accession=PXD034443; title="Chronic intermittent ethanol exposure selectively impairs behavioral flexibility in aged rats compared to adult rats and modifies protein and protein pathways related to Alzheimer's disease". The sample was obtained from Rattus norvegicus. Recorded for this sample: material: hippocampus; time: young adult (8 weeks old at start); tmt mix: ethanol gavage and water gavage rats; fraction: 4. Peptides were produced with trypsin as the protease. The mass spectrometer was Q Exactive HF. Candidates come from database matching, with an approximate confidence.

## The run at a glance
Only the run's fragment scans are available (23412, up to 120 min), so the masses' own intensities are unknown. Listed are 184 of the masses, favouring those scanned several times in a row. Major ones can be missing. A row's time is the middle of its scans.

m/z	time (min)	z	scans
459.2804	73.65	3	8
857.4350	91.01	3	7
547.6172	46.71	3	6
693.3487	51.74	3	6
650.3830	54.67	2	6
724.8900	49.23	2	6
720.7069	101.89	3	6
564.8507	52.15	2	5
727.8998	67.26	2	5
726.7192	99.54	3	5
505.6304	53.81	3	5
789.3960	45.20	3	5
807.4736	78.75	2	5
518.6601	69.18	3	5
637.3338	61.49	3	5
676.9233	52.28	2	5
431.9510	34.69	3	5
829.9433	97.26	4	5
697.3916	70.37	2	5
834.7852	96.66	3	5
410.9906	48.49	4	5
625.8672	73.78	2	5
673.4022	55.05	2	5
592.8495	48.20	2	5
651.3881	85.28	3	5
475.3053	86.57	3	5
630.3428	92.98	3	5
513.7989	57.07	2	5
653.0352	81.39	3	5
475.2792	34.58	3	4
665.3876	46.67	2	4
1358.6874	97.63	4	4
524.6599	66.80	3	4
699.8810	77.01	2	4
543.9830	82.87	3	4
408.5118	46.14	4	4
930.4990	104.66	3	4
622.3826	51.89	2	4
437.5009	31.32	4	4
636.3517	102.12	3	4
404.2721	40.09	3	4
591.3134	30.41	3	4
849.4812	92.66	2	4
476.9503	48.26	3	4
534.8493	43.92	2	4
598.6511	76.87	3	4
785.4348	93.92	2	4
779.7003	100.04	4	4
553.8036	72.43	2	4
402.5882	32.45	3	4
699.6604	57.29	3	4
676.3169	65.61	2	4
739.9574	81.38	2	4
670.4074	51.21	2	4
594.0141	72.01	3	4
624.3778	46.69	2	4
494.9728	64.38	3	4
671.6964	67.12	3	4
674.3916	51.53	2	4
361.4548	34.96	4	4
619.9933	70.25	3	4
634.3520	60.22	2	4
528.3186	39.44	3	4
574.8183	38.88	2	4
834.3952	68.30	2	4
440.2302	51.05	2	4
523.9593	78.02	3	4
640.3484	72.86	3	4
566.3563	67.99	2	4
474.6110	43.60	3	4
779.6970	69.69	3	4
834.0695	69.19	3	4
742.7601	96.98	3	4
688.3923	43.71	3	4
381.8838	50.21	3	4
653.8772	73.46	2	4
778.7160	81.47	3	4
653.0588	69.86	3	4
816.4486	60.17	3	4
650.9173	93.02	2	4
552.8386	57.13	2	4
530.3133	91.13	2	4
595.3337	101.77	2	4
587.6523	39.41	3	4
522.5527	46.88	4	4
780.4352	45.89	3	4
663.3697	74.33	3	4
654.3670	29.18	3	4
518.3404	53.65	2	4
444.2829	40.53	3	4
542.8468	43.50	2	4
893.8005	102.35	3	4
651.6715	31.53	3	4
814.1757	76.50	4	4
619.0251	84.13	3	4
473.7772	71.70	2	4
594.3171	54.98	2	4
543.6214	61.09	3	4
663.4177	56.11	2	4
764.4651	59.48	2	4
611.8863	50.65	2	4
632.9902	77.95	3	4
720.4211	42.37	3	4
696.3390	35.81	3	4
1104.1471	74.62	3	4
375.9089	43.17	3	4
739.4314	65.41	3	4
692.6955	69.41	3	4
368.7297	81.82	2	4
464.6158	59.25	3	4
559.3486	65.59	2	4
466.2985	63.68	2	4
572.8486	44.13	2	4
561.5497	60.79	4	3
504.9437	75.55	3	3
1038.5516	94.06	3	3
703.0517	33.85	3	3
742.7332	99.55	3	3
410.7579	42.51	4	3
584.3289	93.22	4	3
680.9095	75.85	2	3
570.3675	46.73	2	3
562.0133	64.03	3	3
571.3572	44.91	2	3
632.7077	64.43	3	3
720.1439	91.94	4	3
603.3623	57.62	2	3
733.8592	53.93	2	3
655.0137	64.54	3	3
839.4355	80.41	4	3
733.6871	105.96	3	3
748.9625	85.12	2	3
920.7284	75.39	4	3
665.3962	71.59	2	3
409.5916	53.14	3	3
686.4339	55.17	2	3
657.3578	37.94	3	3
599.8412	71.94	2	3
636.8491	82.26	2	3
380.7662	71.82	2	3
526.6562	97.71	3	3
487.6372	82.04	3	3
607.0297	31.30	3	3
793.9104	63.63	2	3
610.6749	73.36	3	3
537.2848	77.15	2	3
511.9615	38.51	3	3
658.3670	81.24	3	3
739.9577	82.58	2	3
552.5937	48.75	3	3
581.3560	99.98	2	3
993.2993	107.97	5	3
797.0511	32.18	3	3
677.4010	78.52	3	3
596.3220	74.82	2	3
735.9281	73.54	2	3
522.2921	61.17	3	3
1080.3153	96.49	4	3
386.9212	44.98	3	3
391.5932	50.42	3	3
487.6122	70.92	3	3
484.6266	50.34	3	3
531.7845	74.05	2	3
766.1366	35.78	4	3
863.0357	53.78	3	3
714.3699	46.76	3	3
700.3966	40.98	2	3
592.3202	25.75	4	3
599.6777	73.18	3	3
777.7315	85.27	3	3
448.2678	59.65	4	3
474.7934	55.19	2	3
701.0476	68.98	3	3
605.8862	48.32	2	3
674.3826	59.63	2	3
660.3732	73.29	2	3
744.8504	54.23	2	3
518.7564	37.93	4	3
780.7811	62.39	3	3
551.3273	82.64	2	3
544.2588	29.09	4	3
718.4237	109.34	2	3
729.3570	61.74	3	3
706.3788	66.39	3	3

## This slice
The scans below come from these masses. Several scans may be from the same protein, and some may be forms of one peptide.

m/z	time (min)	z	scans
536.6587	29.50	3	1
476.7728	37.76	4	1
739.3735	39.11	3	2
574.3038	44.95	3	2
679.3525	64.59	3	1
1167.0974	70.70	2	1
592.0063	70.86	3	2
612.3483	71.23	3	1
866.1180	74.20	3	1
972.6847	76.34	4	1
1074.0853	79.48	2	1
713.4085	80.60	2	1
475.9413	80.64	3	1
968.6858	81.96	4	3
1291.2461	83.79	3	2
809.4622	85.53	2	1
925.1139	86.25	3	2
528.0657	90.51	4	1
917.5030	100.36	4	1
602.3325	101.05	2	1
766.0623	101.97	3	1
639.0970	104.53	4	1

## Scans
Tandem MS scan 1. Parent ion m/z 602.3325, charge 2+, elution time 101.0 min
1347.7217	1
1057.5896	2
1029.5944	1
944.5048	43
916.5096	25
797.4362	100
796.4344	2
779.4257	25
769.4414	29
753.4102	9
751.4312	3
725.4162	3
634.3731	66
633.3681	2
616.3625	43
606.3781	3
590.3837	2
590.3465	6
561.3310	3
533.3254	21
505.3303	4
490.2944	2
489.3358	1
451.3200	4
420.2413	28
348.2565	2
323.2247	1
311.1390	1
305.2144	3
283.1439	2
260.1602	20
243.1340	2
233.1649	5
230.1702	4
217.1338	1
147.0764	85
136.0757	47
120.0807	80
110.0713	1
Peak identities:
| m/z | ion |
|---|---|
| 120.0807 | F immonium |
| 136.0757 | Y immonium |
| 147.0764 | y1 |
| 243.1340 | y2-NH3 |
| 260.1602 | y2 |
| 283.1439 | int YF-CO |
| 305.2144 | tag ion |
| 311.1390 | int YF |
| 420.2413 | b1 |
| 505.3303 | a2 |
| 533.3254 | b2 |
| 606.3781 | a3 |
| 616.3625 | b3-H2O |
| 634.3731 | b3 |
| 769.4414 | a4 |
| 779.4257 | b4-H2O |
| 797.4362 | b4 |
| 916.5096 | a5 |
| 944.5048 | b5 |
| 1029.5944 | a6 |
| 1057.5896 | b6 |
Rank 1: (+304.21)-DITYFIQ
Assignment confidence: 0.99

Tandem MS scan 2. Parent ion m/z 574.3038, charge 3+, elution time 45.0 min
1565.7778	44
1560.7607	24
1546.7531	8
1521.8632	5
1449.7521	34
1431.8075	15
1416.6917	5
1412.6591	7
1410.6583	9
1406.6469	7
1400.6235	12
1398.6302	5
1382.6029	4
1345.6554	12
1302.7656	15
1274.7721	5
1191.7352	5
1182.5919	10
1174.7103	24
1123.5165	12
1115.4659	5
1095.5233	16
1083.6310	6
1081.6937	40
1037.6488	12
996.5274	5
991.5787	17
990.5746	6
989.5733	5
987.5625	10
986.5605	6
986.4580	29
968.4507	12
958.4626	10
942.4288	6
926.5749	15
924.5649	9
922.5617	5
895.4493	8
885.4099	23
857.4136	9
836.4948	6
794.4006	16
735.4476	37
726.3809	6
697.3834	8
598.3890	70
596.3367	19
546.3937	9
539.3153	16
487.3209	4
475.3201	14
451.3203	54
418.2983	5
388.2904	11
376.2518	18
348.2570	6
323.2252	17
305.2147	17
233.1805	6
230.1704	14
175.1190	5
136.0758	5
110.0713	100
Peak identities:
| m/z | ion |
|---|---|
| 110.0713 | H immonium |
| 136.0758 | Y immonium |
| 305.2147 | tag ion |
| 348.2570 | a1 |
| 376.2518 | b1 |
| 451.3203 | y1 |
| 539.3153 | b2 |
| 596.3367 | b3 |
| 598.3890 | y2 |
| 735.4476 | y3 |
| 836.4948 | y4 |
| 857.4136 | a5 |
| 885.4099 | b5 |
| 958.4626 | a6 |
| 968.4507 | b6-H2O |
| 986.4580 | b6 |
| 996.5274 | y5 |
| 1095.5233 | a7 |
| 1123.5165 | b7 |
| 1182.5919 | y7 |
| 1345.6554 | y8 |
Rank 1: (+304.21)-AYGEC(+57.02)THFK(+304.21)
Assignment confidence: 0.99

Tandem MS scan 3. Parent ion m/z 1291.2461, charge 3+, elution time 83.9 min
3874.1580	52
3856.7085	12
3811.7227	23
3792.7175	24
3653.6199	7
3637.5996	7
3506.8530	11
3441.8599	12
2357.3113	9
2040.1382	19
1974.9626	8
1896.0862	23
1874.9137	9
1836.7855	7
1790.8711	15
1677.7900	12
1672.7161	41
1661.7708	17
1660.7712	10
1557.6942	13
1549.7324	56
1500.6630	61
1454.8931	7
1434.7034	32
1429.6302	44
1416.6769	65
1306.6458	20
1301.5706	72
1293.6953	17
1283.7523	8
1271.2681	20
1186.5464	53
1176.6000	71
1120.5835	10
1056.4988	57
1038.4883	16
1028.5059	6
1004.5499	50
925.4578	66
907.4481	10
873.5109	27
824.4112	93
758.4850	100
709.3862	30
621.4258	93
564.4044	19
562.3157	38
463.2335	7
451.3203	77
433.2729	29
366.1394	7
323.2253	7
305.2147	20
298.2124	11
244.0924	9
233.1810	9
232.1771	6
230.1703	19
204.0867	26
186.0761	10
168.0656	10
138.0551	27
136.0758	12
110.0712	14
Peak identities:
| m/z | ion |
|---|---|
| 110.0712 | H immonium |
| 136.0758 | Y immonium |
| 244.0924 | int DQ |
| 305.2147 | tag ion |
| 433.2729 | b1 |
| 451.3203 | y1 |
| 562.3157 | b2 |
| 564.4044 | y2 |
| 621.4258 | y3 |
| 709.3862 | b3 |
| 758.4850 | y4 |
| 824.4112 | b4 |
| 873.5109 | y5 |
| 907.4481 | b5-H2O |
| 925.4578 | b5 |
| 1004.5499 | y6 |
| 1028.5059 | a6 |
| 1038.4883 | b6-H2O |
| 1056.4988 | b6 |
| 1176.6000 | y8 |
| 1416.6769 | y10-NH3 |
Rank 1: (+304.21)-QEFDTMEDQAGDYTM(+15.99)LQDQEGDMDHGLK(+304.21)
Assignment confidence: 0.90

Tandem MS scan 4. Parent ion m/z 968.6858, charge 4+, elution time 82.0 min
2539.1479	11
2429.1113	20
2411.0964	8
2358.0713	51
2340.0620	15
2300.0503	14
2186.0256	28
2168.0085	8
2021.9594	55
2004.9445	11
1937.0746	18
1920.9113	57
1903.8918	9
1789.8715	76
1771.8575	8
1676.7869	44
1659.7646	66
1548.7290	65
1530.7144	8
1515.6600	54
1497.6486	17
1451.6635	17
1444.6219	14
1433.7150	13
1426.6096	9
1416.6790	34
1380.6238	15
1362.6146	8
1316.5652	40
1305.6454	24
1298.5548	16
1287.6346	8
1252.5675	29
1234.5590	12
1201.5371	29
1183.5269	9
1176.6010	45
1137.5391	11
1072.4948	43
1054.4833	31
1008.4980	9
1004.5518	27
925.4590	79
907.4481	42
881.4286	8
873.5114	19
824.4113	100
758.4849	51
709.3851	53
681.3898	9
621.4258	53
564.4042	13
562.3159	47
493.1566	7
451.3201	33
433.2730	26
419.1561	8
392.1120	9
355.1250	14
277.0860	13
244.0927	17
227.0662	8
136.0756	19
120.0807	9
The same neutral mass as scan 3, in a different charge state, but 2 min earlier. A modification may sit on another residue here, which would move the fragments between the two sites. The peaks in common include scan 3's b5, y1, y2, y3, y4, y5, y6 and y8.
Peak identities:
| m/z | ion |
|---|---|
| 120.0807 | F immonium |
| 136.0756 | Y immonium |
| 244.0927 | int DQ |
| 277.0860 | int M(+15.99)E |
| 392.1120 | int M(+15.99)ED |
| 433.2730 | b1 |
| 451.3201 | y1 |
| 493.1566 | int DTM(+15.99)E |
| 562.3159 | b2 |
| 564.4042 | y2 |
| 621.4258 | y3 |
| 681.3898 | a3 |
| 709.3851 | b3 |
| 758.4849 | y4 |
| 824.4113 | b4 |
| 873.5114 | y5 |
| 907.4481 | b5-H2O |
| 925.4590 | b5 |
| 1004.5518 | y6 |
| 1008.4980 | b6-CH4SO |
| 1054.4833 | b6-H2O |
| 1072.4948 | b6 |
| 1137.5391 | b7-CH4SO |
| 1176.6010 | y8 |
| 1183.5269 | b7-H2O |
| 1201.5371 | b7 |
| 1252.5675 | b8-CH4SO |
| 1287.6346 | y9-H2O |
| 1298.5548 | b8-H2O |
| 1305.6454 | y9 |
| 1316.5652 | b8 |
| 1380.6238 | b9-CH4SO |
| 1416.6790 | y10-NH3 |
| 1426.6096 | b9-H2O |
| 1444.6219 | b9 |
| 1451.6635 | b10-CH4SO |
| 1497.6486 | b10-H2O |
| 1515.6600 | b10 |
| 1530.7144 | y11-H2O |
| 1548.7290 | y11 |
| 1659.7646 | y12-NH3 |
| 1676.7869 | y12 |
| 1771.8575 | y13-H2O |
| 1789.8715 | y13 |
| 1903.8918 | y14-NH3 |
| 1920.9113 | y14 |
| 2004.9445 | y15-NH3 |
| 2021.9594 | y15 |
| 2168.0085 | y16-NH3 |
| 2300.0503 | y17 |
| 2340.0620 | y18-NH3 |
| 2411.0964 | y19-NH3 |
| 2539.1479 | y20-NH3 |
Rank 1: (+304.21)-QEFDTM(+15.99)EDQAGDYTMLQDQEGDMDHGLK(+304.21)
Assignment confidence: 0.99

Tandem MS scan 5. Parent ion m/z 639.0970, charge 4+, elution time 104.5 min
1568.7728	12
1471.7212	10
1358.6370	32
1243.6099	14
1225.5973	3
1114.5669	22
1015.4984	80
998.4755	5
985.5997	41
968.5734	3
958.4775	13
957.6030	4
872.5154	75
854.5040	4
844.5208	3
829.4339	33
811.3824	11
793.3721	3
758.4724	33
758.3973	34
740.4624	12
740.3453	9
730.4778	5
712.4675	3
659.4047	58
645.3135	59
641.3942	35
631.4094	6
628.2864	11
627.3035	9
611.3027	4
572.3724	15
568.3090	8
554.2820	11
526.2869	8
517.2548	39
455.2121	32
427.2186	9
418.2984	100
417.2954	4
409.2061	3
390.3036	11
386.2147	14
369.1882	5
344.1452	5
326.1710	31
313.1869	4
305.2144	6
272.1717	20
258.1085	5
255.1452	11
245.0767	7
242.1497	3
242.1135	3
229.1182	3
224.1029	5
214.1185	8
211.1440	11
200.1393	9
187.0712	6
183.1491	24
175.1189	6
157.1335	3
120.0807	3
Peak identities:
| m/z | ion |
|---|---|
| 175.1189 | y1 |
| 183.1491 | int IP-CO |
| 187.0712 | int GE |
| 211.1440 | int IP |
| 214.1185 | int VN |
| 224.1029 | int PGS-H2O |
| 229.1182 | int LD |
| 242.1135 | int PGS |
| 242.1497 | int LQ |
| 245.0767 | int DE |
| 255.1452 | y2-NH3 |
| 258.1085 | int GEA |
| 272.1717 | y2 |
| 305.2144 | tag ion |
| 313.1869 | int ALQ |
| 326.1710 | int PLD |
| 344.1452 | int DEV |
| 369.1882 | y3-NH3 |
| 386.2147 | y3 |
| 390.3036 | a1 |
| 418.2984 | b1 |
| 455.2121 | int PLDE |
| 517.2548 | y4 |
| 554.2820 | int PLDEV |
| 568.3090 | int PGSVNI |
| 572.3724 | b3 |
| 611.3027 | int PLDEVG |
| 628.2864 | y5-NH3 |
| 631.4094 | a4 |
| 641.3942 | b4-H2O |
| 645.3135 | y5 |
| 659.4047 | b4 |
| 730.4778 | a5 |
| 740.4624 | b5-H2O |
| 758.3973 | y6 |
| 758.4724 | b5 |
| 829.4339 | y7 |
| 844.5208 | a6 |
| 854.5040 | b6-H2O |
| 872.5154 | b6 |
| 957.6030 | a7 |
| 958.4775 | y8 |
| 968.5734 | b7-NH3 |
| 985.5997 | b7 |
| 998.4755 | y9-NH3 |
| 1015.4984 | y9 |
| 1114.5669 | y10 |
| 1225.5973 | y11-H2O |
| 1243.6099 | y11 |
| 1358.6370 | y12 |
| 1471.7212 | y13 |
| 1568.7728 | y14 |
Rank 1: (+304.21)-IPGSVNIPLDEVGEALQMNPR
Assignment confidence: 0.99

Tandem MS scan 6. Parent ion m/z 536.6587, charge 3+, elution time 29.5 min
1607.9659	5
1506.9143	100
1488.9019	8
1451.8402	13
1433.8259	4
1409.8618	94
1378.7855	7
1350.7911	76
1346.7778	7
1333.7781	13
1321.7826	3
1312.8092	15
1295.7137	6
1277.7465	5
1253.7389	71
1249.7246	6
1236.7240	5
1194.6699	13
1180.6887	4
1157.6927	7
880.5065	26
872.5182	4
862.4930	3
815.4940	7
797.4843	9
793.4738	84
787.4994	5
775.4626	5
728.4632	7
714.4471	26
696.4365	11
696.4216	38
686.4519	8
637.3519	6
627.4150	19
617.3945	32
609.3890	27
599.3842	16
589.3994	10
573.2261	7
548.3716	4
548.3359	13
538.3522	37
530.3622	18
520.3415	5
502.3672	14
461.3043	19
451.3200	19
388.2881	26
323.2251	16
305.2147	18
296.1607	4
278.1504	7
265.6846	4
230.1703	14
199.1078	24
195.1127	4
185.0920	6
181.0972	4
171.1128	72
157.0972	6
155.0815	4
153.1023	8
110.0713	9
Peak identities:
| m/z | ion |
|---|---|
| 157.0972 | int SP-CO |
| 171.1128 | a2 |
| 181.0972 | b2-H2O |
| 185.0920 | int SP |
| 195.1127 | int PP |
| 199.1078 | b2 |
| 278.1504 | b3-H2O |
| 296.1607 | b3 |
| 305.2147 | tag ion |
| 451.3200 | y1 |
| 502.3672 | int PK(+304.21)-CO |
| 520.3415 | y2-H2O |
| 530.3622 | int PK(+304.21) |
| 538.3522 | y2 |
| 599.3842 | int PK(+304.21)S-H2O |
| 609.3890 | y3 |
| 617.3945 | int PK(+304.21)S |
| 627.4150 | int PPK(+304.21) |
| 696.4216 | y4 |
| 714.4471 | int PPK(+304.21)S |
| 728.4632 | b4 |
| 775.4626 | y5-H2O |
| 787.4994 | a5 |
| 793.4738 | y5 |
| 797.4843 | b5-H2O |
| 815.4940 | b5 |
| 862.4930 | y6-H2O |
| 872.5182 | int PK(+304.21)SPSA |
| 880.5065 | y6 |
| 1312.8092 | y7 |
| 1409.8618 | y8 |
| 1488.9019 | y9-H2O |
| 1506.9143 | y9 |
| 1607.9659 | parent |
Rank 1: TPPK(+304.21)SPSASK(+304.21)
Assignment confidence: 0.99

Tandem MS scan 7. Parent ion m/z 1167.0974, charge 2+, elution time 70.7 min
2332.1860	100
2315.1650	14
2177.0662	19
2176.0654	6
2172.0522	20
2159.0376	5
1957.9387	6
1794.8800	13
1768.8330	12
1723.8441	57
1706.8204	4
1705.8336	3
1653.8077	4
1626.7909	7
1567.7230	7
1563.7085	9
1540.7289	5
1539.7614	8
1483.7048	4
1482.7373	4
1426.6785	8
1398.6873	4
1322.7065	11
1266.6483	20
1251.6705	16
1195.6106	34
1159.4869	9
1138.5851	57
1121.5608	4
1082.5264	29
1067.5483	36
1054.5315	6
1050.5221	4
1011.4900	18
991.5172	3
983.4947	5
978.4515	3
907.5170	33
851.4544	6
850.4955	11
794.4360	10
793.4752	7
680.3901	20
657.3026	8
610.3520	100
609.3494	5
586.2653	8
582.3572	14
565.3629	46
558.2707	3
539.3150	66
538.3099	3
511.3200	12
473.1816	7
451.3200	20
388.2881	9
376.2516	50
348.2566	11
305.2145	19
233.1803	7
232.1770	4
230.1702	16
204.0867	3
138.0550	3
Peak identities:
| m/z | ion |
|---|---|
| 305.2145 | tag ion |
| 348.2566 | a1 |
| 376.2516 | b1 |
| 451.3200 | y1 |
| 473.1816 | int PSGC(+57.02)A |
| 511.3200 | a2 |
| 539.3150 | b2 |
| 565.3629 | y2 |
| 582.3572 | a3 |
| 586.2653 | int PSGC(+57.02)AI |
| 610.3520 | b3 |
| 680.3901 | y3 |
| 793.4752 | y4 |
| 794.4360 | b5 |
| 850.4955 | y5 |
| 851.4544 | b6 |
| 907.5170 | y6 |
| 983.4947 | a7 |
| 1011.4900 | b7 |
| 1050.5221 | y7-NH3 |
| 1054.5315 | a8 |
| 1067.5483 | y7 |
| 1082.5264 | b8 |
| 1121.5608 | y8-NH3 |
| 1138.5851 | y8 |
| 1195.6106 | b9 |
| 1251.6705 | y9 |
| 1266.6483 | b10 |
| 1322.7065 | y10 |
| 1398.6873 | a11 |
| 1426.6785 | b11 |
| 1482.7373 | y11 |
| 1483.7048 | b12 |
| 1539.7614 | y12 |
| 1540.7289 | b13 |
| 1626.7909 | y13 |
| 1653.8077 | b14 |
| 1705.8336 | y14-H2O |
| 1706.8204 | y14-NH3 |
| 1723.8441 | y14 |
| 1768.8330 | b15 |
| 1794.8800 | y15 |
| 1957.9387 | y16 |
Rank 1: (+304.21)-AYAPSGC(+57.02)AIAC(+57.02)GGLDNK(+304.21)
Assignment confidence: 0.99

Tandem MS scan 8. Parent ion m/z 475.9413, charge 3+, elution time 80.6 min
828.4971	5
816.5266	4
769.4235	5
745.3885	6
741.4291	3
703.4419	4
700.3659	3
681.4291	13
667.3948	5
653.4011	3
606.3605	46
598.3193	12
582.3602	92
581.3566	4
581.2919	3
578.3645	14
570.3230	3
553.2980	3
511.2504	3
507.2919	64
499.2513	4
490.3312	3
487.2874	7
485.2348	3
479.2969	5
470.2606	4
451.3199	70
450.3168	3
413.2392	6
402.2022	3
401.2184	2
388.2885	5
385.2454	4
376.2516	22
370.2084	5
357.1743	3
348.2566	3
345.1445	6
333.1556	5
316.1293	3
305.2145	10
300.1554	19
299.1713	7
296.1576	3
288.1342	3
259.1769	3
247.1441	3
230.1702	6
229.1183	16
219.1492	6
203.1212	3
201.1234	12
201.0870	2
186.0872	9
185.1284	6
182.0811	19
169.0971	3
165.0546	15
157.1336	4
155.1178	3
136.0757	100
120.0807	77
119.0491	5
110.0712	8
Peak identities:
| m/z | ion |
|---|---|
| 120.0807 | F immonium |
| 157.1336 | int AL-CO |
| 185.1284 | int AL |
| 186.0872 | int GQ |
| 201.0870 | int EA |
| 201.1234 | a2 |
| 219.1492 | int FV-CO |
| 229.1183 | b2 |
| 247.1441 | int FV |
| 299.1713 | int LGQ |
| 300.1554 | b3 |
| 305.2145 | tag ion |
| 333.1556 | int GQF |
| 370.2084 | int ALGQ |
| 385.2454 | a4 |
| 413.2392 | b4 |
| 451.3199 | y1 |
| 470.2606 | b5 |
| 507.2919 | y6(2+) |
| 570.3230 | a6 |
| 581.2919 | b6-NH3 |
| 582.3602 | y2 |
| 598.3193 | b6 |
| 681.4291 | y3 |
| 745.3885 | b7 |
| 828.4971 | y4 |
Rank 1: VEALGQFVMK(+304.21)
Assignment confidence: 0.99

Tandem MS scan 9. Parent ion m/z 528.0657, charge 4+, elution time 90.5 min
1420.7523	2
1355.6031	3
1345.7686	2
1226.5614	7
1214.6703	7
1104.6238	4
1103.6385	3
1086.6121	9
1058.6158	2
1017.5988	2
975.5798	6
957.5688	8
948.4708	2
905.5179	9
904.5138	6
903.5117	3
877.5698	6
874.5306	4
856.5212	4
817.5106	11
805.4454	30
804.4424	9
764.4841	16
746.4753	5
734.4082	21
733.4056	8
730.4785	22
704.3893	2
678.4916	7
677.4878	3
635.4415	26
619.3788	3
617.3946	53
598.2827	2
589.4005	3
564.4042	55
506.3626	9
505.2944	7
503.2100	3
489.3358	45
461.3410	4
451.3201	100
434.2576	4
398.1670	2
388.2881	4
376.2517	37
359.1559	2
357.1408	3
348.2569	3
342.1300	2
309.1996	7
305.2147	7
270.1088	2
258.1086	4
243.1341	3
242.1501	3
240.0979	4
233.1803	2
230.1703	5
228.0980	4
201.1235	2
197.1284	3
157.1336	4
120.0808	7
Peak identities:
| m/z | ion |
|---|---|
| 201.1235 | int LS |
| 240.0979 | int EQ-H2O |
| 242.1501 | int IQ |
| 243.1341 | int LE |
| 258.1086 | int EQ |
| 305.2147 | tag ion |
| 348.2569 | a1 |
| 359.1559 | int TEQ |
| 376.2517 | b1 |
| 434.2576 | y13(4+) |
| 451.3201 | y1 |
| 461.3410 | a2 |
| 489.3358 | b2 |
| 564.4042 | y2 |
| 589.4005 | a3 |
| 617.3946 | b3 |
| 635.4415 | y3 |
| 730.4785 | b4 |
| 746.4753 | y4-H2O |
| 764.4841 | y4 |
| 817.5106 | b5 |
| 856.5212 | b6-H2O |
| 874.5306 | b6 |
| 877.5698 | y5 |
| 957.5688 | b7-H2O |
| 975.5798 | b7 |
| 1086.6121 | b8-H2O |
| 1104.6238 | b8 |
| 1214.6703 | b9-H2O |
| 1345.7686 | b10 |
Rank 1: (+304.21)-AIQLSGTEQLEALK(+304.21)
Assignment confidence: 0.99

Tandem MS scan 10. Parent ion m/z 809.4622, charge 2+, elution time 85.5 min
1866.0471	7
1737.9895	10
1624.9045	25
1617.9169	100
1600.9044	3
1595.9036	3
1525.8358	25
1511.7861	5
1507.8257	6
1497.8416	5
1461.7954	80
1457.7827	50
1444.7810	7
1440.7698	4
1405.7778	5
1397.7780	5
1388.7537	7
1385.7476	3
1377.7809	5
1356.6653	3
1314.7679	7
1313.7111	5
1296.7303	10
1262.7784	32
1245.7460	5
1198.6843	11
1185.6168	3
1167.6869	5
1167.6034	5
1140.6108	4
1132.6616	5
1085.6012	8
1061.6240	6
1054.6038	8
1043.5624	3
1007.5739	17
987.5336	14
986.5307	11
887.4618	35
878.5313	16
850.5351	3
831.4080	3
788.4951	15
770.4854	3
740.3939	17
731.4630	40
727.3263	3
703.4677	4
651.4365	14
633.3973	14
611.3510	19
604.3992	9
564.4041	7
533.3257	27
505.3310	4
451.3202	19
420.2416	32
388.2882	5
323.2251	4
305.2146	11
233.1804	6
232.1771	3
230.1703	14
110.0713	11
Peak identities:
| m/z | ion |
|---|---|
| 305.2146 | tag ion |
| 420.2416 | b1 |
| 451.3202 | y1 |
| 505.3310 | a2 |
| 533.3257 | b2 |
| 604.3992 | a3 |
| 611.3510 | y2 |
| 703.4677 | a4 |
| 731.4630 | b4 |
| 740.3939 | y3 |
| 850.5351 | a5 |
| 878.5313 | b5 |
| 887.4618 | y4 |
| 986.5307 | y5 |
| 987.5336 | y5 13C |
| 1007.5739 | b6 |
| 1085.6012 | y6 |
| 1167.6034 | b7 |
| 1198.6843 | y7 |
| 1617.9169 | parent |
Rank 1: (+304.21)-DLVVFEC(+57.02)K(+304.21)
Assignment confidence: 0.99

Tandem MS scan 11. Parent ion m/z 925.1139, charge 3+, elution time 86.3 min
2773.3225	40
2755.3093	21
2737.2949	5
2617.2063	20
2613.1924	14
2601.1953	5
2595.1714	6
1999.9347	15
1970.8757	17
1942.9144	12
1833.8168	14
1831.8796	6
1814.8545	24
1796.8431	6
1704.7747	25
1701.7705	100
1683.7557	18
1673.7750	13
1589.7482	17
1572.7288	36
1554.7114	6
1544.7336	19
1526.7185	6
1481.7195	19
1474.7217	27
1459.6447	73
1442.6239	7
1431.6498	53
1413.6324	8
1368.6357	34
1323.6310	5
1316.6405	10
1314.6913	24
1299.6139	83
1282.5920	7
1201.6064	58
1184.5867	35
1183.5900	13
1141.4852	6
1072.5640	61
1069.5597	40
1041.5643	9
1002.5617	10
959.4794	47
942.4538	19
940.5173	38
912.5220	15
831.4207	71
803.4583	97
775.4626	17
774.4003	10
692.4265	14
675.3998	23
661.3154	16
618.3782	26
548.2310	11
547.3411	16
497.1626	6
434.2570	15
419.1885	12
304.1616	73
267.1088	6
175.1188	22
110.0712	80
Peak identities:
| m/z | ion |
|---|---|
| 110.0712 | H immonium |
| 175.1188 | y1 |
| 267.1088 | int HE |
| 304.1616 | y2 |
| 419.1885 | y3 |
| 434.2570 | b1 |
| 497.1626 | int HEDD |
| 547.3411 | b2 |
| 548.2310 | y4 |
| 618.3782 | b3 |
| 661.3154 | y5 |
| 675.3998 | b4 |
| 774.4003 | y6 |
| 775.4626 | a5 |
| 803.4583 | b5 |
| 831.4207 | y7 |
| 912.5220 | a6 |
| 940.5173 | b6 |
| 942.4538 | y8-NH3 |
| 959.4794 | y8 |
| 1041.5643 | a7 |
| 1069.5597 | b7 |
| 1072.5640 | y9 |
| 1183.5900 | y10-H2O |
| 1184.5867 | b8 |
| 1201.6064 | y10 |
| 1282.5920 | b9-NH3 |
| 1299.6139 | b9 |
| 1314.6913 | y11 |
| 1431.6498 | a10 |
| 1442.6239 | b10-NH3 |
| 1459.6447 | b10 |
| 1474.7217 | y12 |
| 1544.7336 | a11 |
| 1554.7114 | b11-H2O |
| 1572.7288 | b11 |
| 1589.7482 | y13 |
| 1673.7750 | a12 |
| 1683.7557 | b12-H2O |
| 1701.7705 | b12 |
| 1704.7747 | y14 |
| 1796.8431 | b13-H2O |
| 1814.8545 | b13 |
| 1833.8168 | y15 |
| 1942.9144 | b14 |
| 1970.8757 | y16 |
| 1999.9347 | b15 |
| 2773.3225 | parent |
Rank 1: (+304.21)-ELAGQHEDDC(+57.02)LELQGLLEDER
Assignment confidence: 0.99

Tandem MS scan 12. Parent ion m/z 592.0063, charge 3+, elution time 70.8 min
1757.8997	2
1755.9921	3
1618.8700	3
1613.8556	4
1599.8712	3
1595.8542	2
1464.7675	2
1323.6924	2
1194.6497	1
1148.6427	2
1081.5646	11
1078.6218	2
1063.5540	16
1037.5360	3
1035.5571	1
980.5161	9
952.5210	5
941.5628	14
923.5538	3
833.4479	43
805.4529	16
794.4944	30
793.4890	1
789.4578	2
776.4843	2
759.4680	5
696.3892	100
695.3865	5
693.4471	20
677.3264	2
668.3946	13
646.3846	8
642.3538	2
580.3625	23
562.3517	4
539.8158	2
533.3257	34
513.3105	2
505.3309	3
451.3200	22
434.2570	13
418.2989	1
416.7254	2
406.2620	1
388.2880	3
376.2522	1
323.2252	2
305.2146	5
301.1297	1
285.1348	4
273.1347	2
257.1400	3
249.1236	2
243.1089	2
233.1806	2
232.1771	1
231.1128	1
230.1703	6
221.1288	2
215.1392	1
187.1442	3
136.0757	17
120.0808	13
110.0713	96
Peak identities:
| m/z | ion |
|---|---|
| 110.0713 | H immonium |
| 120.0808 | F immonium |
| 136.0757 | Y immonium |
| 187.1442 | int TL-CO |
| 215.1392 | int TL |
| 221.1288 | int FT-CO |
| 231.1128 | int FT-H2O |
| 249.1236 | int FT |
| 257.1400 | int HF-CO |
| 273.1347 | int YH-CO |
| 285.1348 | int HF |
| 301.1297 | int YH |
| 305.2146 | tag ion |
| 406.2620 | a1 |
| 434.2570 | b1 |
| 451.3200 | y1 |
| 505.3309 | a2 |
| 533.3257 | b2 |
| 539.8158 | y6(2+) |
| 562.3517 | y2-H2O |
| 580.3625 | y2 |
| 668.3946 | a3 |
| 693.4471 | y3 |
| 696.3892 | b3 |
| 776.4843 | y4-H2O |
| 794.4944 | y4 |
| 805.4529 | a4 |
| 833.4479 | b4 |
| 923.5538 | y5-H2O |
| 941.5628 | y5 |
| 952.5210 | a5 |
| 980.5161 | b5 |
| 1063.5540 | b6-H2O |
| 1078.6218 | y6 |
| 1081.5646 | b6 |
| 1194.6497 | b7 |
| 1323.6924 | b8 |
Rank 1: (+304.21)-EVYHFTLEK(+304.21)
Assignment confidence: 0.99

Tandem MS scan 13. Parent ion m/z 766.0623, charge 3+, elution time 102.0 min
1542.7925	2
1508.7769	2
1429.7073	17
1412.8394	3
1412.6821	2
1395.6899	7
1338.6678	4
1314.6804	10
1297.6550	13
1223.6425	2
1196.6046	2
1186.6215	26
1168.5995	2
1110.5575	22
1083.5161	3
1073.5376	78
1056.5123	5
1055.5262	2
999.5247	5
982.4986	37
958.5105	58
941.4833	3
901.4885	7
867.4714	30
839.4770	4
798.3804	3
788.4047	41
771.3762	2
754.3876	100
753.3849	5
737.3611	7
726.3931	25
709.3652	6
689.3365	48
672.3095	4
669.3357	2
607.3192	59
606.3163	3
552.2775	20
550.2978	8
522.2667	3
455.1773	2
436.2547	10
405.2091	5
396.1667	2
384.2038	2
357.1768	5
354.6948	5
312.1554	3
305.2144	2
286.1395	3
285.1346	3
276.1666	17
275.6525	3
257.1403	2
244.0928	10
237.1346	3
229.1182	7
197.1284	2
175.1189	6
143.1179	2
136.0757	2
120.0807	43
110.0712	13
Peak identities:
| m/z | ion |
|---|---|
| 110.0712 | H immonium |
| 120.0807 | F immonium |
| 175.1189 | y1 |
| 229.1182 | int ID |
| 237.1346 | int VH |
| 244.0928 | int DQ |
| 257.1403 | int HF-CO |
| 276.1666 | y2 |
| 285.1346 | int HF |
| 286.1395 | int IDG |
| 305.2144 | tag ion |
| 357.1768 | int IDQ |
| 384.2038 | int VHF |
| 405.2091 | y3 |
| 436.2547 | b1 |
| 550.2978 | b2 |
| 552.2775 | y4 |
| 607.3192 | b3 |
| 672.3095 | y5-NH3 |
| 689.3365 | y5 |
| 726.3931 | a4 |
| 737.3611 | b4-NH3 |
| 754.3876 | b4 |
| 771.3762 | y6-NH3 |
| 788.4047 | y6 |
| 839.4770 | a5 |
| 867.4714 | b5 |
| 901.4885 | y7 |
| 941.4833 | y8-NH3 |
| 958.5105 | y8 |
| 982.4986 | b6 |
| 1055.5262 | y9-H2O |
| 1056.5123 | y9-NH3 |
| 1073.5376 | y9 |
| 1110.5575 | b7 |
| 1186.6215 | y10 |
| 1223.6425 | b8 |
| 1297.6550 | y11-NH3 |
| 1314.6804 | y11 |
| 1338.6678 | b9 |
| 1395.6899 | b10 |
| 1412.6821 | y12-NH3 |
| 1429.7073 | y12 |
| 1508.7769 | b11 |
| 1542.7925 | y13 |
Rank 1: (+304.21)-MNGFIDQIDGIVHFETR
Assignment confidence: 0.99

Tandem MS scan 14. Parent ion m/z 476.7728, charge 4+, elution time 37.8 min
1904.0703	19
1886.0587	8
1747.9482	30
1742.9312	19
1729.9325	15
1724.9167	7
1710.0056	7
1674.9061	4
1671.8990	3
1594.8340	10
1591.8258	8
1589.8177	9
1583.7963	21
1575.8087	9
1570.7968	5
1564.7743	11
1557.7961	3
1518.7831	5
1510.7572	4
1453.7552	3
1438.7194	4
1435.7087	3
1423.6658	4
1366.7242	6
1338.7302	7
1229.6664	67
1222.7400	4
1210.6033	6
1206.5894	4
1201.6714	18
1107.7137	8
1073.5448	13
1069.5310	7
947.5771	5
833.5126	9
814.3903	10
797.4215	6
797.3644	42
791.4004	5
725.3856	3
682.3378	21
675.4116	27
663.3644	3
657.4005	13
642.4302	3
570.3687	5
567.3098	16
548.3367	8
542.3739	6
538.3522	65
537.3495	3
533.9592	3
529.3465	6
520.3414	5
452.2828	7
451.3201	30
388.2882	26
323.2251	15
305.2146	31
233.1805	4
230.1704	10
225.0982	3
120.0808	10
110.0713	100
Peak identities:
| m/z | ion |
|---|---|
| 110.0713 | H immonium |
| 120.0808 | F immonium |
| 225.0982 | int HS |
| 305.2146 | tag ion |
| 451.3201 | y1 |
| 452.2828 | b1 |
| 520.3414 | y2-H2O |
| 538.3522 | y2 |
| 542.3739 | int K(+304.21)H-CO |
| 548.3367 | int DK(+304.21) |
| 567.3098 | b2 |
| 570.3687 | int K(+304.21)H |
| 657.4005 | y3-H2O |
| 663.3644 | int DDK(+304.21) |
| 675.4116 | y3 |
| 682.3378 | b3 |
| 797.3644 | b4 |
| 1107.7137 | y4 |
| 1201.6714 | a5 |
| 1222.7400 | y5 |
| 1229.6664 | b5 |
| 1338.7302 | a6 |
| 1366.7242 | b6 |
| 1453.7552 | b7 |
| 1904.0703 | parent |
Rank 1: (+304.21)-FDDDK(+304.21)HSK(+304.21)
Assignment confidence: 0.99

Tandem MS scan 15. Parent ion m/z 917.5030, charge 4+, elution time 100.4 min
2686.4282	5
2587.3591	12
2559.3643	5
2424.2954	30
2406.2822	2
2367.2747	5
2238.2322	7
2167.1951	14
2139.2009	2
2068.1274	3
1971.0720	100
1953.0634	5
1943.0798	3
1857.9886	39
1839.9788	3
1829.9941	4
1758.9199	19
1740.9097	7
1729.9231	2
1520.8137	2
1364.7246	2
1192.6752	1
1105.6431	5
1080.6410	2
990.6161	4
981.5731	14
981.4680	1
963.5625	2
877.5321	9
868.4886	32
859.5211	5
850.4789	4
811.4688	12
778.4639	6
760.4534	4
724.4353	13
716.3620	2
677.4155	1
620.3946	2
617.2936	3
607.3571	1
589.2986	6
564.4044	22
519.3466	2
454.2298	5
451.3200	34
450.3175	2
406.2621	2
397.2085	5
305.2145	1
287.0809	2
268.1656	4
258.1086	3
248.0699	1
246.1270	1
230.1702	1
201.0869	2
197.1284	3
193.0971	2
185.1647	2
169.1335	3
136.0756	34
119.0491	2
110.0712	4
Peak identities:
| m/z | ion |
|---|---|
| 110.0712 | H immonium |
| 136.0756 | Y immonium |
| 169.1335 | int PV-CO |
| 197.1284 | int PV |
| 201.0869 | int AE |
| 248.0699 | int SC(+57.02) |
| 258.1086 | int AEG |
| 268.1656 | int PVA |
| 305.2145 | tag ion |
| 397.2085 | int PVAE |
| 406.2621 | b1 |
| 451.3200 | y1 |
| 454.2298 | int PVAEG |
| 519.3466 | b2 |
| 564.4044 | y2 |
| 617.2936 | int PVAEGY |
| 620.3946 | b3 |
| 677.4155 | b4 |
| 724.4353 | y3 |
| 760.4534 | b5-H2O |
| 778.4639 | b5 |
| 811.4688 | y4 |
| 850.4789 | y5-H2O |
| 859.5211 | b6-H2O |
| 868.4886 | y5 |
| 877.5321 | b6 |
| 963.5625 | y6-H2O |
| 981.5731 | y6 |
| 990.6161 | b7 |
| 1080.6410 | y7 |
| 1105.6431 | b8 |
| 1192.6752 | b9 |
| 1364.7246 | b11 |
| 1520.8137 | b13 |
| 1740.9097 | b15-H2O |
| 1758.9199 | b15 |
| 1829.9941 | a16 |
| 1839.9788 | b16-H2O |
| 1857.9886 | b16 |
| 1943.0798 | a17 |
| 1953.0634 | b17-H2O |
| 1971.0720 | b17 |
| 2068.1274 | b18 |
| 2139.2009 | a19 |
| 2167.1951 | b19 |
| 2238.2322 | b20 |
| 2367.2747 | b21 |
| 2406.2822 | b22-H2O |
| 2424.2954 | b22 |
| 2559.3643 | a23 |
| 2587.3591 | b23 |
| 2686.4282 | b24 |
Rank 1: (+304.21)-TLTGTVIDSGDGVTHVIPVAEGYVIGSC(+57.02)IK(+304.21)
Assignment confidence: 0.99

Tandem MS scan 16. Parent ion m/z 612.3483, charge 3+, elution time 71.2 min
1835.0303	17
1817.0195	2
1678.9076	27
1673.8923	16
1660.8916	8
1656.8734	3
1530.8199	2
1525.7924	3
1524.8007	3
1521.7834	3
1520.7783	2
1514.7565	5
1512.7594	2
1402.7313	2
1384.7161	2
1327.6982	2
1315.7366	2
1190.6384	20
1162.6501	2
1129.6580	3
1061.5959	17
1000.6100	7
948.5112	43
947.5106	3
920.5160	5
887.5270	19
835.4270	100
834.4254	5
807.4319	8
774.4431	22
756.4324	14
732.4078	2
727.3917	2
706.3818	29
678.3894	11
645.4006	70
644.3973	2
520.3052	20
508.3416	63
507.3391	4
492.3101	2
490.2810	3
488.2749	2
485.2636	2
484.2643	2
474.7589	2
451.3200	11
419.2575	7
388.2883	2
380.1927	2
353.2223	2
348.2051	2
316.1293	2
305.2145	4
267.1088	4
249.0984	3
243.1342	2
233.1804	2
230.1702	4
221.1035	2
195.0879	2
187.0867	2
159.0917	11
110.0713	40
Peak identities:
| m/z | ion |
|---|---|
| 110.0713 | H immonium |
| 159.0917 | W immonium |
| 195.0879 | int HG |
| 243.1342 | int EI |
| 249.0984 | int EH-H2O |
| 267.1088 | int EH |
| 305.2145 | tag ion |
| 316.1293 | int WE |
| 380.1927 | int LEH |
| 419.2575 | b1 |
| 451.3200 | y1 |
| 485.2636 | int EILE |
| 492.3101 | a2 |
| 508.3416 | y2 |
| 520.3052 | b2 |
| 645.4006 | y3 |
| 678.3894 | a3 |
| 706.3818 | b3 |
| 756.4324 | y4-H2O |
| 774.4431 | y4 |
| 807.4319 | a4 |
| 835.4270 | b4 |
| 887.5270 | y5 |
| 920.5160 | a5 |
| 948.5112 | b5 |
| 1000.6100 | y6 |
| 1061.5959 | b6 |
| 1129.6580 | y7 |
| 1162.6501 | a7 |
| 1190.6384 | b7 |
| 1315.7366 | y8 |
| 1327.6982 | b8 |
| 1384.7161 | b9 |
| 1835.0303 | parent |
Rank 1: (+304.21)-NTWEILEHGK(+304.21)
Assignment confidence: 0.99

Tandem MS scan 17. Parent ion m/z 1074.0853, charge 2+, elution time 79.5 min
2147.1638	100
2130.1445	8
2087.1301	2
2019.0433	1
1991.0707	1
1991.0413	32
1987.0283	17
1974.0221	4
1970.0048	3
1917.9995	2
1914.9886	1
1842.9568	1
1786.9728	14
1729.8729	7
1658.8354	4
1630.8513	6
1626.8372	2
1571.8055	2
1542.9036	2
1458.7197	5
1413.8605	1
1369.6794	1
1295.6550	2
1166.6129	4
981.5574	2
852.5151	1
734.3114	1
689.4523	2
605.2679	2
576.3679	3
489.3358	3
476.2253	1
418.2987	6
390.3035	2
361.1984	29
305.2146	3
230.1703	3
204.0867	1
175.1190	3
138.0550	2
Peak identities:
| m/z | ion |
|---|---|
| 175.1190 | y1 |
| 305.2146 | tag ion |
| 361.1984 | y2 |
| 390.3035 | a1 |
| 418.2987 | b1 |
| 476.2253 | y3 |
| 489.3358 | b2 |
| 576.3679 | b3 |
| 605.2679 | y4 |
| 689.4523 | b4 |
| 734.3114 | y5 |
| 852.5151 | b5 |
| 981.5574 | b6 |
| 1166.6129 | y6 |
| 1295.6550 | y7 |
| 1413.8605 | b7 |
| 1458.7197 | y8 |
| 1542.9036 | b8 |
| 1571.8055 | y9 |
| 1658.8354 | y10 |
| 1729.8729 | y11 |
| 1786.9728 | b10 |
| 2147.1638 | parent |
Rank 1: (+304.21)-LASIYEK(+304.21)EEDWR
Assignment confidence: 0.99

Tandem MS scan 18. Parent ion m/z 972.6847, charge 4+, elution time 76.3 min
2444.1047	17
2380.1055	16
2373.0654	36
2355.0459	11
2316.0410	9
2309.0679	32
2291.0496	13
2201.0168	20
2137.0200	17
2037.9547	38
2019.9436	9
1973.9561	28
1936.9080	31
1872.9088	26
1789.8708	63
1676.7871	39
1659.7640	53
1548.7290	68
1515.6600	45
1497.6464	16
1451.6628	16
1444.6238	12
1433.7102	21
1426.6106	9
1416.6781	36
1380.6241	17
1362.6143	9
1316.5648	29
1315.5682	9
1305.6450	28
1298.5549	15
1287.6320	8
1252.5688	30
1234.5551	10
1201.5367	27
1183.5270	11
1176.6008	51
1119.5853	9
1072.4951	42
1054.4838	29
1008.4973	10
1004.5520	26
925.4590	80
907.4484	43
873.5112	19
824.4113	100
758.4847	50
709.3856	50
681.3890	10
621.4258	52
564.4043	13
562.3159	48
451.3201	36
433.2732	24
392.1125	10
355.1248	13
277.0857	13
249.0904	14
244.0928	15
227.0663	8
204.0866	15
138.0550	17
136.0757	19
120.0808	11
Compared with scan 3, this peptide measures about 15.99 Da heavier. Shared peaks include scan 3's b5, y1, y2, y3, y4, y5, y6 and y8. Shifted by that mass: that scan's b6 to 1072.4951.
Peak identities:
| m/z | ion |
|---|---|
| 120.0808 | F immonium |
| 136.0757 | Y immonium |
| 244.0928 | int DQ |
| 249.0904 | int TM(+15.99) |
| 277.0857 | int M(+15.99)E |
| 392.1125 | int M(+15.99)ED |
| 433.2732 | b1 |
| 451.3201 | y1 |
| 562.3159 | b2 |
| 564.4043 | y2 |
| 621.4258 | y3 |
| 681.3890 | a3 |
| 709.3856 | b3 |
| 758.4847 | y4 |
| 824.4113 | b4 |
| 873.5112 | y5 |
| 907.4484 | b5-H2O |
| 925.4590 | b5 |
| 1004.5520 | y6 |
| 1008.4973 | b6-CH4SO |
| 1054.4838 | b6-H2O |
| 1072.4951 | b6 |
| 1119.5853 | y7 |
| 1176.6008 | y8 |
| 1183.5270 | b7-H2O |
| 1201.5367 | b7 |
| 1252.5688 | b8-CH4SO |
| 1287.6320 | y9-H2O |
| 1298.5549 | b8-H2O |
| 1305.6450 | y9 |
| 1316.5648 | b8 |
| 1380.6241 | b9-CH4SO |
| 1416.6781 | y10-NH3 |
| 1426.6106 | b9-H2O |
| 1433.7102 | y10 |
| 1444.6238 | b9 |
| 1451.6628 | b10-CH4SO |
| 1497.6464 | b10-H2O |
| 1515.6600 | b10 |
| 1548.7290 | y11 |
| 1659.7640 | y12-NH3 |
| 1676.7871 | y12 |
| 1789.8708 | y13 |
| 1872.9088 | y14-CH4SO |
| 1936.9080 | y14 |
| 1973.9561 | y15-CH4SO |
| 2019.9436 | y15-H2O |
| 2037.9547 | y15 |
| 2137.0200 | y16-CH4SO |
| 2201.0168 | y16 |
| 2309.0679 | y18-CH4SO |
| 2316.0410 | y17 |
| 2355.0459 | y18-H2O |
| 2373.0654 | y18 |
| 2380.1055 | y19-CH4SO |
| 2444.1047 | y19 |
Rank 1: (+304.21)-QEFDTM(+15.99)EDQAGDYTM(+15.99)LQDQEGDMDHGLK(+304.21)
Assignment confidence: 0.99

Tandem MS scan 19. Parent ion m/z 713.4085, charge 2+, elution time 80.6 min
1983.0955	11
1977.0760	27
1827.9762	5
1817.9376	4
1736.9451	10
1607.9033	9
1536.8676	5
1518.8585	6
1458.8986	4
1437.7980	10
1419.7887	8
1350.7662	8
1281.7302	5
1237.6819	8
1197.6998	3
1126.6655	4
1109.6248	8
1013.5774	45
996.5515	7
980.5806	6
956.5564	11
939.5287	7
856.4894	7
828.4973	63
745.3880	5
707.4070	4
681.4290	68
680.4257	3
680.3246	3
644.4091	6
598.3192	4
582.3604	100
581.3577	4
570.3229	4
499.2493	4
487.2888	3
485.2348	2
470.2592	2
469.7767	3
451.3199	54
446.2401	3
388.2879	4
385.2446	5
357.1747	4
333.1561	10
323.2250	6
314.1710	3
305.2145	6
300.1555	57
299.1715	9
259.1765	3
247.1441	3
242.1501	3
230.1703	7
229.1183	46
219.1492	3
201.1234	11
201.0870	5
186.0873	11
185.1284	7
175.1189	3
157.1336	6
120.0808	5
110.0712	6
The same neutral mass as scan 8, at another charge and at about the same time. The peaks in common include scan 8's b3, b5, b6, b7, y1, y2, y3 and y4.
Peak identities:
| m/z | ion |
|---|---|
| 120.0808 | F immonium |
| 157.1336 | int AL-CO |
| 185.1284 | int AL |
| 186.0873 | int GQ |
| 201.0870 | int EA |
| 201.1234 | a2 |
| 219.1492 | int FV-CO |
| 229.1183 | b2 |
| 242.1501 | int ALG |
| 247.1441 | int FV |
| 299.1715 | int LGQ |
| 300.1555 | b3 |
| 305.2145 | tag ion |
| 314.1710 | int EAL |
| 333.1561 | int GQF |
| 446.2401 | int LGQF |
| 451.3199 | y1 |
| 470.2592 | b5 |
| 570.3229 | a6 |
| 582.3604 | y2 |
| 598.3192 | b6 |
| 681.4290 | y3 |
| 745.3880 | b7 |
| 828.4973 | y4 |
| 939.5287 | y5-NH3 |
| 956.5564 | y5 |
| 996.5515 | y6-NH3 |
| 1013.5774 | y6 |
| 1109.6248 | y7-NH3 |
| 1126.6655 | y7 |
| 1197.6998 | y8 |
Rank 1: VEALGQFVMK(+304.21)
Assignment confidence: 0.99

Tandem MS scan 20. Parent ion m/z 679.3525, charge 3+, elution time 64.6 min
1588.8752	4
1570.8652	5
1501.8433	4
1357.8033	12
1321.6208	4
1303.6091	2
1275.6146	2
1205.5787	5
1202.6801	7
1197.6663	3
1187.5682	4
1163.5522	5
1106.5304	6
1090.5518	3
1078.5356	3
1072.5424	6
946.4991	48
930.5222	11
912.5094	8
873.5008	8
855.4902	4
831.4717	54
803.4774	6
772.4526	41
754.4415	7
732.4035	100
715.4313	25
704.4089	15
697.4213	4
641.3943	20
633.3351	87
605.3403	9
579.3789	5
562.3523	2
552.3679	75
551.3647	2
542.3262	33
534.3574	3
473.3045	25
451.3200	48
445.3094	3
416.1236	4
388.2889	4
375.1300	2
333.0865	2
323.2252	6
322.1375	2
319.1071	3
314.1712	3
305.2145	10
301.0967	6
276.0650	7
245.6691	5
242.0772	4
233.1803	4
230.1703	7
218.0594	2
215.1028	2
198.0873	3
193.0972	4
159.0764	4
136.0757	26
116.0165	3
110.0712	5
Peak identities:
| m/z | ion |
|---|---|
| 136.0757 | Y immonium |
| 159.0764 | int GT |
| 215.1028 | int VD |
| 218.0594 | int C(+57.02)G |
| 276.0650 | int DC(+57.02) |
| 301.0967 | int C(+57.02)GT-H2O |
| 305.2145 | tag ion |
| 314.1712 | int VVD |
| 319.1071 | int C(+57.02)GT |
| 322.1375 | int TGY |
| 333.0865 | int DC(+57.02)G |
| 445.3094 | a2 |
| 451.3200 | y1 |
| 473.3045 | b2 |
| 534.3574 | y2-H2O |
| 552.3679 | y2 |
| 605.3403 | a3 |
| 633.3351 | b3 |
| 697.4213 | y3-H2O |
| 704.4089 | a4 |
| 715.4313 | y3 |
| 732.4035 | b4 |
| 754.4415 | y4-H2O |
| 772.4526 | y4 |
| 803.4774 | a5 |
| 831.4717 | b5 |
| 855.4902 | y5-H2O |
| 873.5008 | y5 |
| 912.5094 | y6-H2O |
| 930.5222 | y6 |
| 946.4991 | b6 |
| 1072.5424 | y7-H2O |
| 1078.5356 | a7 |
| 1090.5518 | y7 |
| 1106.5304 | b7 |
| 1163.5522 | b8 |
| 1187.5682 | y8-H2O |
| 1205.5787 | y8 |
| 1303.6091 | b10-H2O |
| 1321.6208 | b10 |
Rank 1: (+304.21)-PAC(+57.02)VVDC(+57.02)GTGYTK(+304.21)
Assignment confidence: 0.99

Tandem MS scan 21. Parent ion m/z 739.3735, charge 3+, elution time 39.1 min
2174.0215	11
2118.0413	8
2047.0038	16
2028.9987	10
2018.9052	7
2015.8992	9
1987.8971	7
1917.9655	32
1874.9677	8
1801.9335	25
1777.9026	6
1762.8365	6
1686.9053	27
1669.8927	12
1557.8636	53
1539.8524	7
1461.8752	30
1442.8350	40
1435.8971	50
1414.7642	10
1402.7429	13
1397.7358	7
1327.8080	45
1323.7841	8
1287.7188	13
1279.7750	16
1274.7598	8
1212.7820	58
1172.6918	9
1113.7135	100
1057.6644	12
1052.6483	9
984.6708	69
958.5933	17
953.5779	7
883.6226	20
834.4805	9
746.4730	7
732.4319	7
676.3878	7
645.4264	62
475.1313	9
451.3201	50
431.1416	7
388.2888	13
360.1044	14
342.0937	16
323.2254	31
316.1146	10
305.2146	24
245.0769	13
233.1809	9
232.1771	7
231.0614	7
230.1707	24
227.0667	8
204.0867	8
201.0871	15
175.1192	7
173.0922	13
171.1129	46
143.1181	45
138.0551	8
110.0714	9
Peak identities:
| m/z | ion |
|---|---|
| 143.1181 | a2 |
| 171.1129 | b2 |
| 173.0922 | int AE-CO |
| 201.0871 | int AE |
| 227.0667 | int ED-H2O |
| 231.0614 | int DD |
| 245.0769 | int ED |
| 305.2146 | tag ion |
| 316.1146 | int AED |
| 342.0937 | int EDD-H2O |
| 360.1044 | int EDD |
| 431.1416 | int AEDD |
| 451.3201 | y1 |
| 475.1313 | int DDED |
| 883.6226 | y2 |
| 984.6708 | y3 |
| 1113.7135 | y4 |
| 1212.7820 | y5 |
| 1327.8080 | y6 |
| 1442.8350 | y7 |
| 1539.8524 | y8-H2O |
| 1557.8636 | y8 |
| 1669.8927 | y9-NH3 |
| 1686.9053 | y9 |
| 1801.9335 | y10 |
Rank 1: VAEDDEDDDVETK(+304.21)K(+304.21)
Assignment confidence: 0.99

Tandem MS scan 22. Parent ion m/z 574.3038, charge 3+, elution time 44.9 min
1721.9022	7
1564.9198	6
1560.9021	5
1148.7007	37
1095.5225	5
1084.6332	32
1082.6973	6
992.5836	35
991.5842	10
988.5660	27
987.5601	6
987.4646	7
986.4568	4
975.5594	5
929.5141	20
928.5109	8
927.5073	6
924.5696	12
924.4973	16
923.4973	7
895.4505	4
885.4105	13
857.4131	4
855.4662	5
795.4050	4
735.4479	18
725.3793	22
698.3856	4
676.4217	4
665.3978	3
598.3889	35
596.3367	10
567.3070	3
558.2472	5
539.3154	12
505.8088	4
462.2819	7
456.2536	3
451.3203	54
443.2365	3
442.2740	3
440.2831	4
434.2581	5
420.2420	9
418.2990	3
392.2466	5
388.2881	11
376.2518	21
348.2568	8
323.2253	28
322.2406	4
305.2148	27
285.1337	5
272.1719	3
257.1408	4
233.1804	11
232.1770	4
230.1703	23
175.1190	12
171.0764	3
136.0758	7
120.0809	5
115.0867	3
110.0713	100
Same precursor as scan 2 and at about the same time. Shared peaks include scan 2's b1, b2, b3, b5, b6, y1, y2 and y3.
Peak identities:
| m/z | ion |
|---|---|
| 110.0713 | H immonium |
| 120.0809 | F immonium |
| 136.0758 | Y immonium |
| 305.2148 | tag ion |
| 348.2568 | a1 |
| 376.2518 | b1 |
| 451.3203 | y1 |
| 539.3154 | b2 |
| 596.3367 | b3 |
| 598.3889 | y2 |
| 725.3793 | b4 |
| 735.4479 | y3 |
| 857.4131 | a5 |
| 885.4105 | b5 |
| 986.4568 | b6 |
Rank 1: (+304.21)-AYGEC(+57.02)THFK(+304.21)
Assignment confidence: 0.99

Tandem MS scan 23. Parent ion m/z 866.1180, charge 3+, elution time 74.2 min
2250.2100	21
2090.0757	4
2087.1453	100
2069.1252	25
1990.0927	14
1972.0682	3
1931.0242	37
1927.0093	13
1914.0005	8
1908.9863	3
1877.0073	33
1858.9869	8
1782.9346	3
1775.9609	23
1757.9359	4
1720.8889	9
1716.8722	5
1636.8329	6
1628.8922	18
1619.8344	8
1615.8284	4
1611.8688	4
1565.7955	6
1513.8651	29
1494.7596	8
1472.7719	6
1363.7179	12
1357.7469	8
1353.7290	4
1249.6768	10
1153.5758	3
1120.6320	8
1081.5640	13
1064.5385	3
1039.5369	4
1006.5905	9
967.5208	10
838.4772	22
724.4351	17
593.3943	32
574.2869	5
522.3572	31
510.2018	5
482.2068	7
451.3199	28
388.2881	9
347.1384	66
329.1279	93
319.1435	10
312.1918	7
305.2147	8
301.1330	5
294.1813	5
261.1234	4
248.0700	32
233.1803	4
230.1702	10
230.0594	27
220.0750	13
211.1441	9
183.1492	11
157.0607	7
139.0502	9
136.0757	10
Peak identities:
| m/z | ion |
|---|---|
| 136.0757 | Y immonium |
| 183.1492 | int PL-CO |
| 211.1441 | int PL |
| 220.0750 | a2 |
| 230.0594 | b2-H2O |
| 248.0700 | b2 |
| 261.1234 | int YP |
| 294.1813 | int PLT-H2O |
| 305.2147 | tag ion |
| 312.1918 | int PLT |
| 319.1435 | a3 |
| 329.1279 | b3-H2O |
| 347.1384 | b3 |
| 451.3199 | y1 |
| 482.2068 | a4 |
| 510.2018 | b4 |
| 522.3572 | y2 |
| 574.2869 | int PLTFD |
| 593.3943 | y3 |
| 724.4351 | y4 |
| 838.4772 | y5 |
| 967.5208 | y6 |
| 1006.5905 | int PLTFDK(+304.21) |
| 1064.5385 | y7-NH3 |
| 1081.5640 | y7 |
| 1513.8651 | y8 |
| 1611.8688 | y9-NH3 |
| 1628.8922 | y9 |
| 1757.9359 | y10-H2O |
| 1775.9609 | y10 |
| 1858.9869 | y11-H2O |
| 1877.0073 | y11 |
| 1972.0682 | y12-H2O |
| 1990.0927 | y12 |
| 2069.1252 | y13-H2O |
| 2087.1453 | y13 |
| 2250.2100 | y14 |
Rank 1: C(+57.02)SVYPLTFDK(+304.21)NENMAAK(+304.21)
Assignment confidence: 0.99

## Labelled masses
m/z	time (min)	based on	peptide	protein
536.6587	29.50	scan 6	TPPK(+304.21)SPSASK(+304.21)	Mapt
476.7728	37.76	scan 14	(+304.21)-FDDDK(+304.21)HSK(+304.21)	Eps15
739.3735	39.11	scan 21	VAEDDEDDDVETK(+304.21)K(+304.21)	Ptma
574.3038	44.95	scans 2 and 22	(+304.21)-AYGEC(+57.02)THFK(+304.21)	Rasgrp1
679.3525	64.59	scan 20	(+304.21)-PAC(+57.02)VVDC(+57.02)GTGYTK(+304.21)	Actr3
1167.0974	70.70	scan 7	(+304.21)-AYAPSGC(+57.02)AIAC(+57.02)GGLDNK(+304.21)	Gnb5
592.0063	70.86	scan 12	(+304.21)-EVYHFTLEK(+304.21)	Cops4
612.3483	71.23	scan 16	(+304.21)-NTWEILEHGK(+304.21)	Tstd3
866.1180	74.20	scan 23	C(+57.02)SVYPLTFDK(+304.21)NENMAAK(+304.21)	Gnb5
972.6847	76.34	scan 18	(+304.21)-QEFDTM(+15.99)EDQAGDYTM(+15.99)LQDQEGDMDHGLK(+304.21)	Mapt
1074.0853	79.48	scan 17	(+304.21)-LASIYEK(+304.21)EEDWR	Cops4
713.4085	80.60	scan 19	VEALGQFVMK(+304.21)	Gnb5
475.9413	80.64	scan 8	VEALGQFVMK(+304.21)	Gnb5
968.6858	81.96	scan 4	(+304.21)-QEFDTM(+15.99)EDQAGDYTMLQDQEGDMDHGLK(+304.21)	Mapt
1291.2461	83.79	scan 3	(+304.21)-QEFDTMEDQAGDYTM(+15.99)LQDQEGDMDHGLK(+304.21)	Mapt
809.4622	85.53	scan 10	(+304.21)-DLVVFEC(+57.02)K(+304.21)	Rasgrp1
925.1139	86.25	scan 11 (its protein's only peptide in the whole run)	(+304.21)-ELAGQHEDDC(+57.02)LELQGLLEDER	Ccdc136 (rests on one peptide)
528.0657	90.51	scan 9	(+304.21)-AIQLSGTEQLEALK(+304.21)	Cops4
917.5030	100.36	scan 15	(+304.21)-TLTGTVIDSGDGVTHVIPVAEGYVIGSC(+57.02)IK(+304.21)	Actr3
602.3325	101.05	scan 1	(+304.21)-DITYFIQ	Actr3
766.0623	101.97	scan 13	(+304.21)-MNGFIDQIDGIVHFETR	Cops4
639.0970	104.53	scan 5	(+304.21)-IPGSVNIPLDEVGEALQMNPR	Tstd3

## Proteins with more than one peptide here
- Scans 1, 15 and 20: 3 peptides of Actin-related protein 3 (Actr3, Q4V7C7). These scans cover residues 6-18, 162-191 and 199-205 of its 418 residues.
- Scans 2, 10 and 22: 2 peptides of RAS guanyl-releasing protein 1 (Rasgrp1, Q9R1K8). These scans cover residues 343-351 and 585-592 of its 795 residues.
- Scans 3, 4, 6 and 18: 2 peptides of Microtubule-associated protein tau (Mapt, P19332). These scans cover residues 6-33 and 542-551 of its 752 residues.
- Scans 5 and 16: 2 peptides of Thiosulfate sulfurtransferase like domain containing 3 (Tstd3, A0ABK0LHM8). These scans cover residues 64-94 of its 174 residues.
- Scans 7, 8, 19 and 23: 3 peptides of Guanine nucleotide-binding protein subunit beta-5 (Gnb5, P62882). These scans cover residues 45-54 and 112-145 of its 353 residues.
- Scans 9, 12, 13 and 17: 4 peptides of COP9 signalosome complex subunit 4 (Cops4, Q68FS2). These scans cover residues 33-46, 83-91, 110-121 and 348-364 of its 406 residues.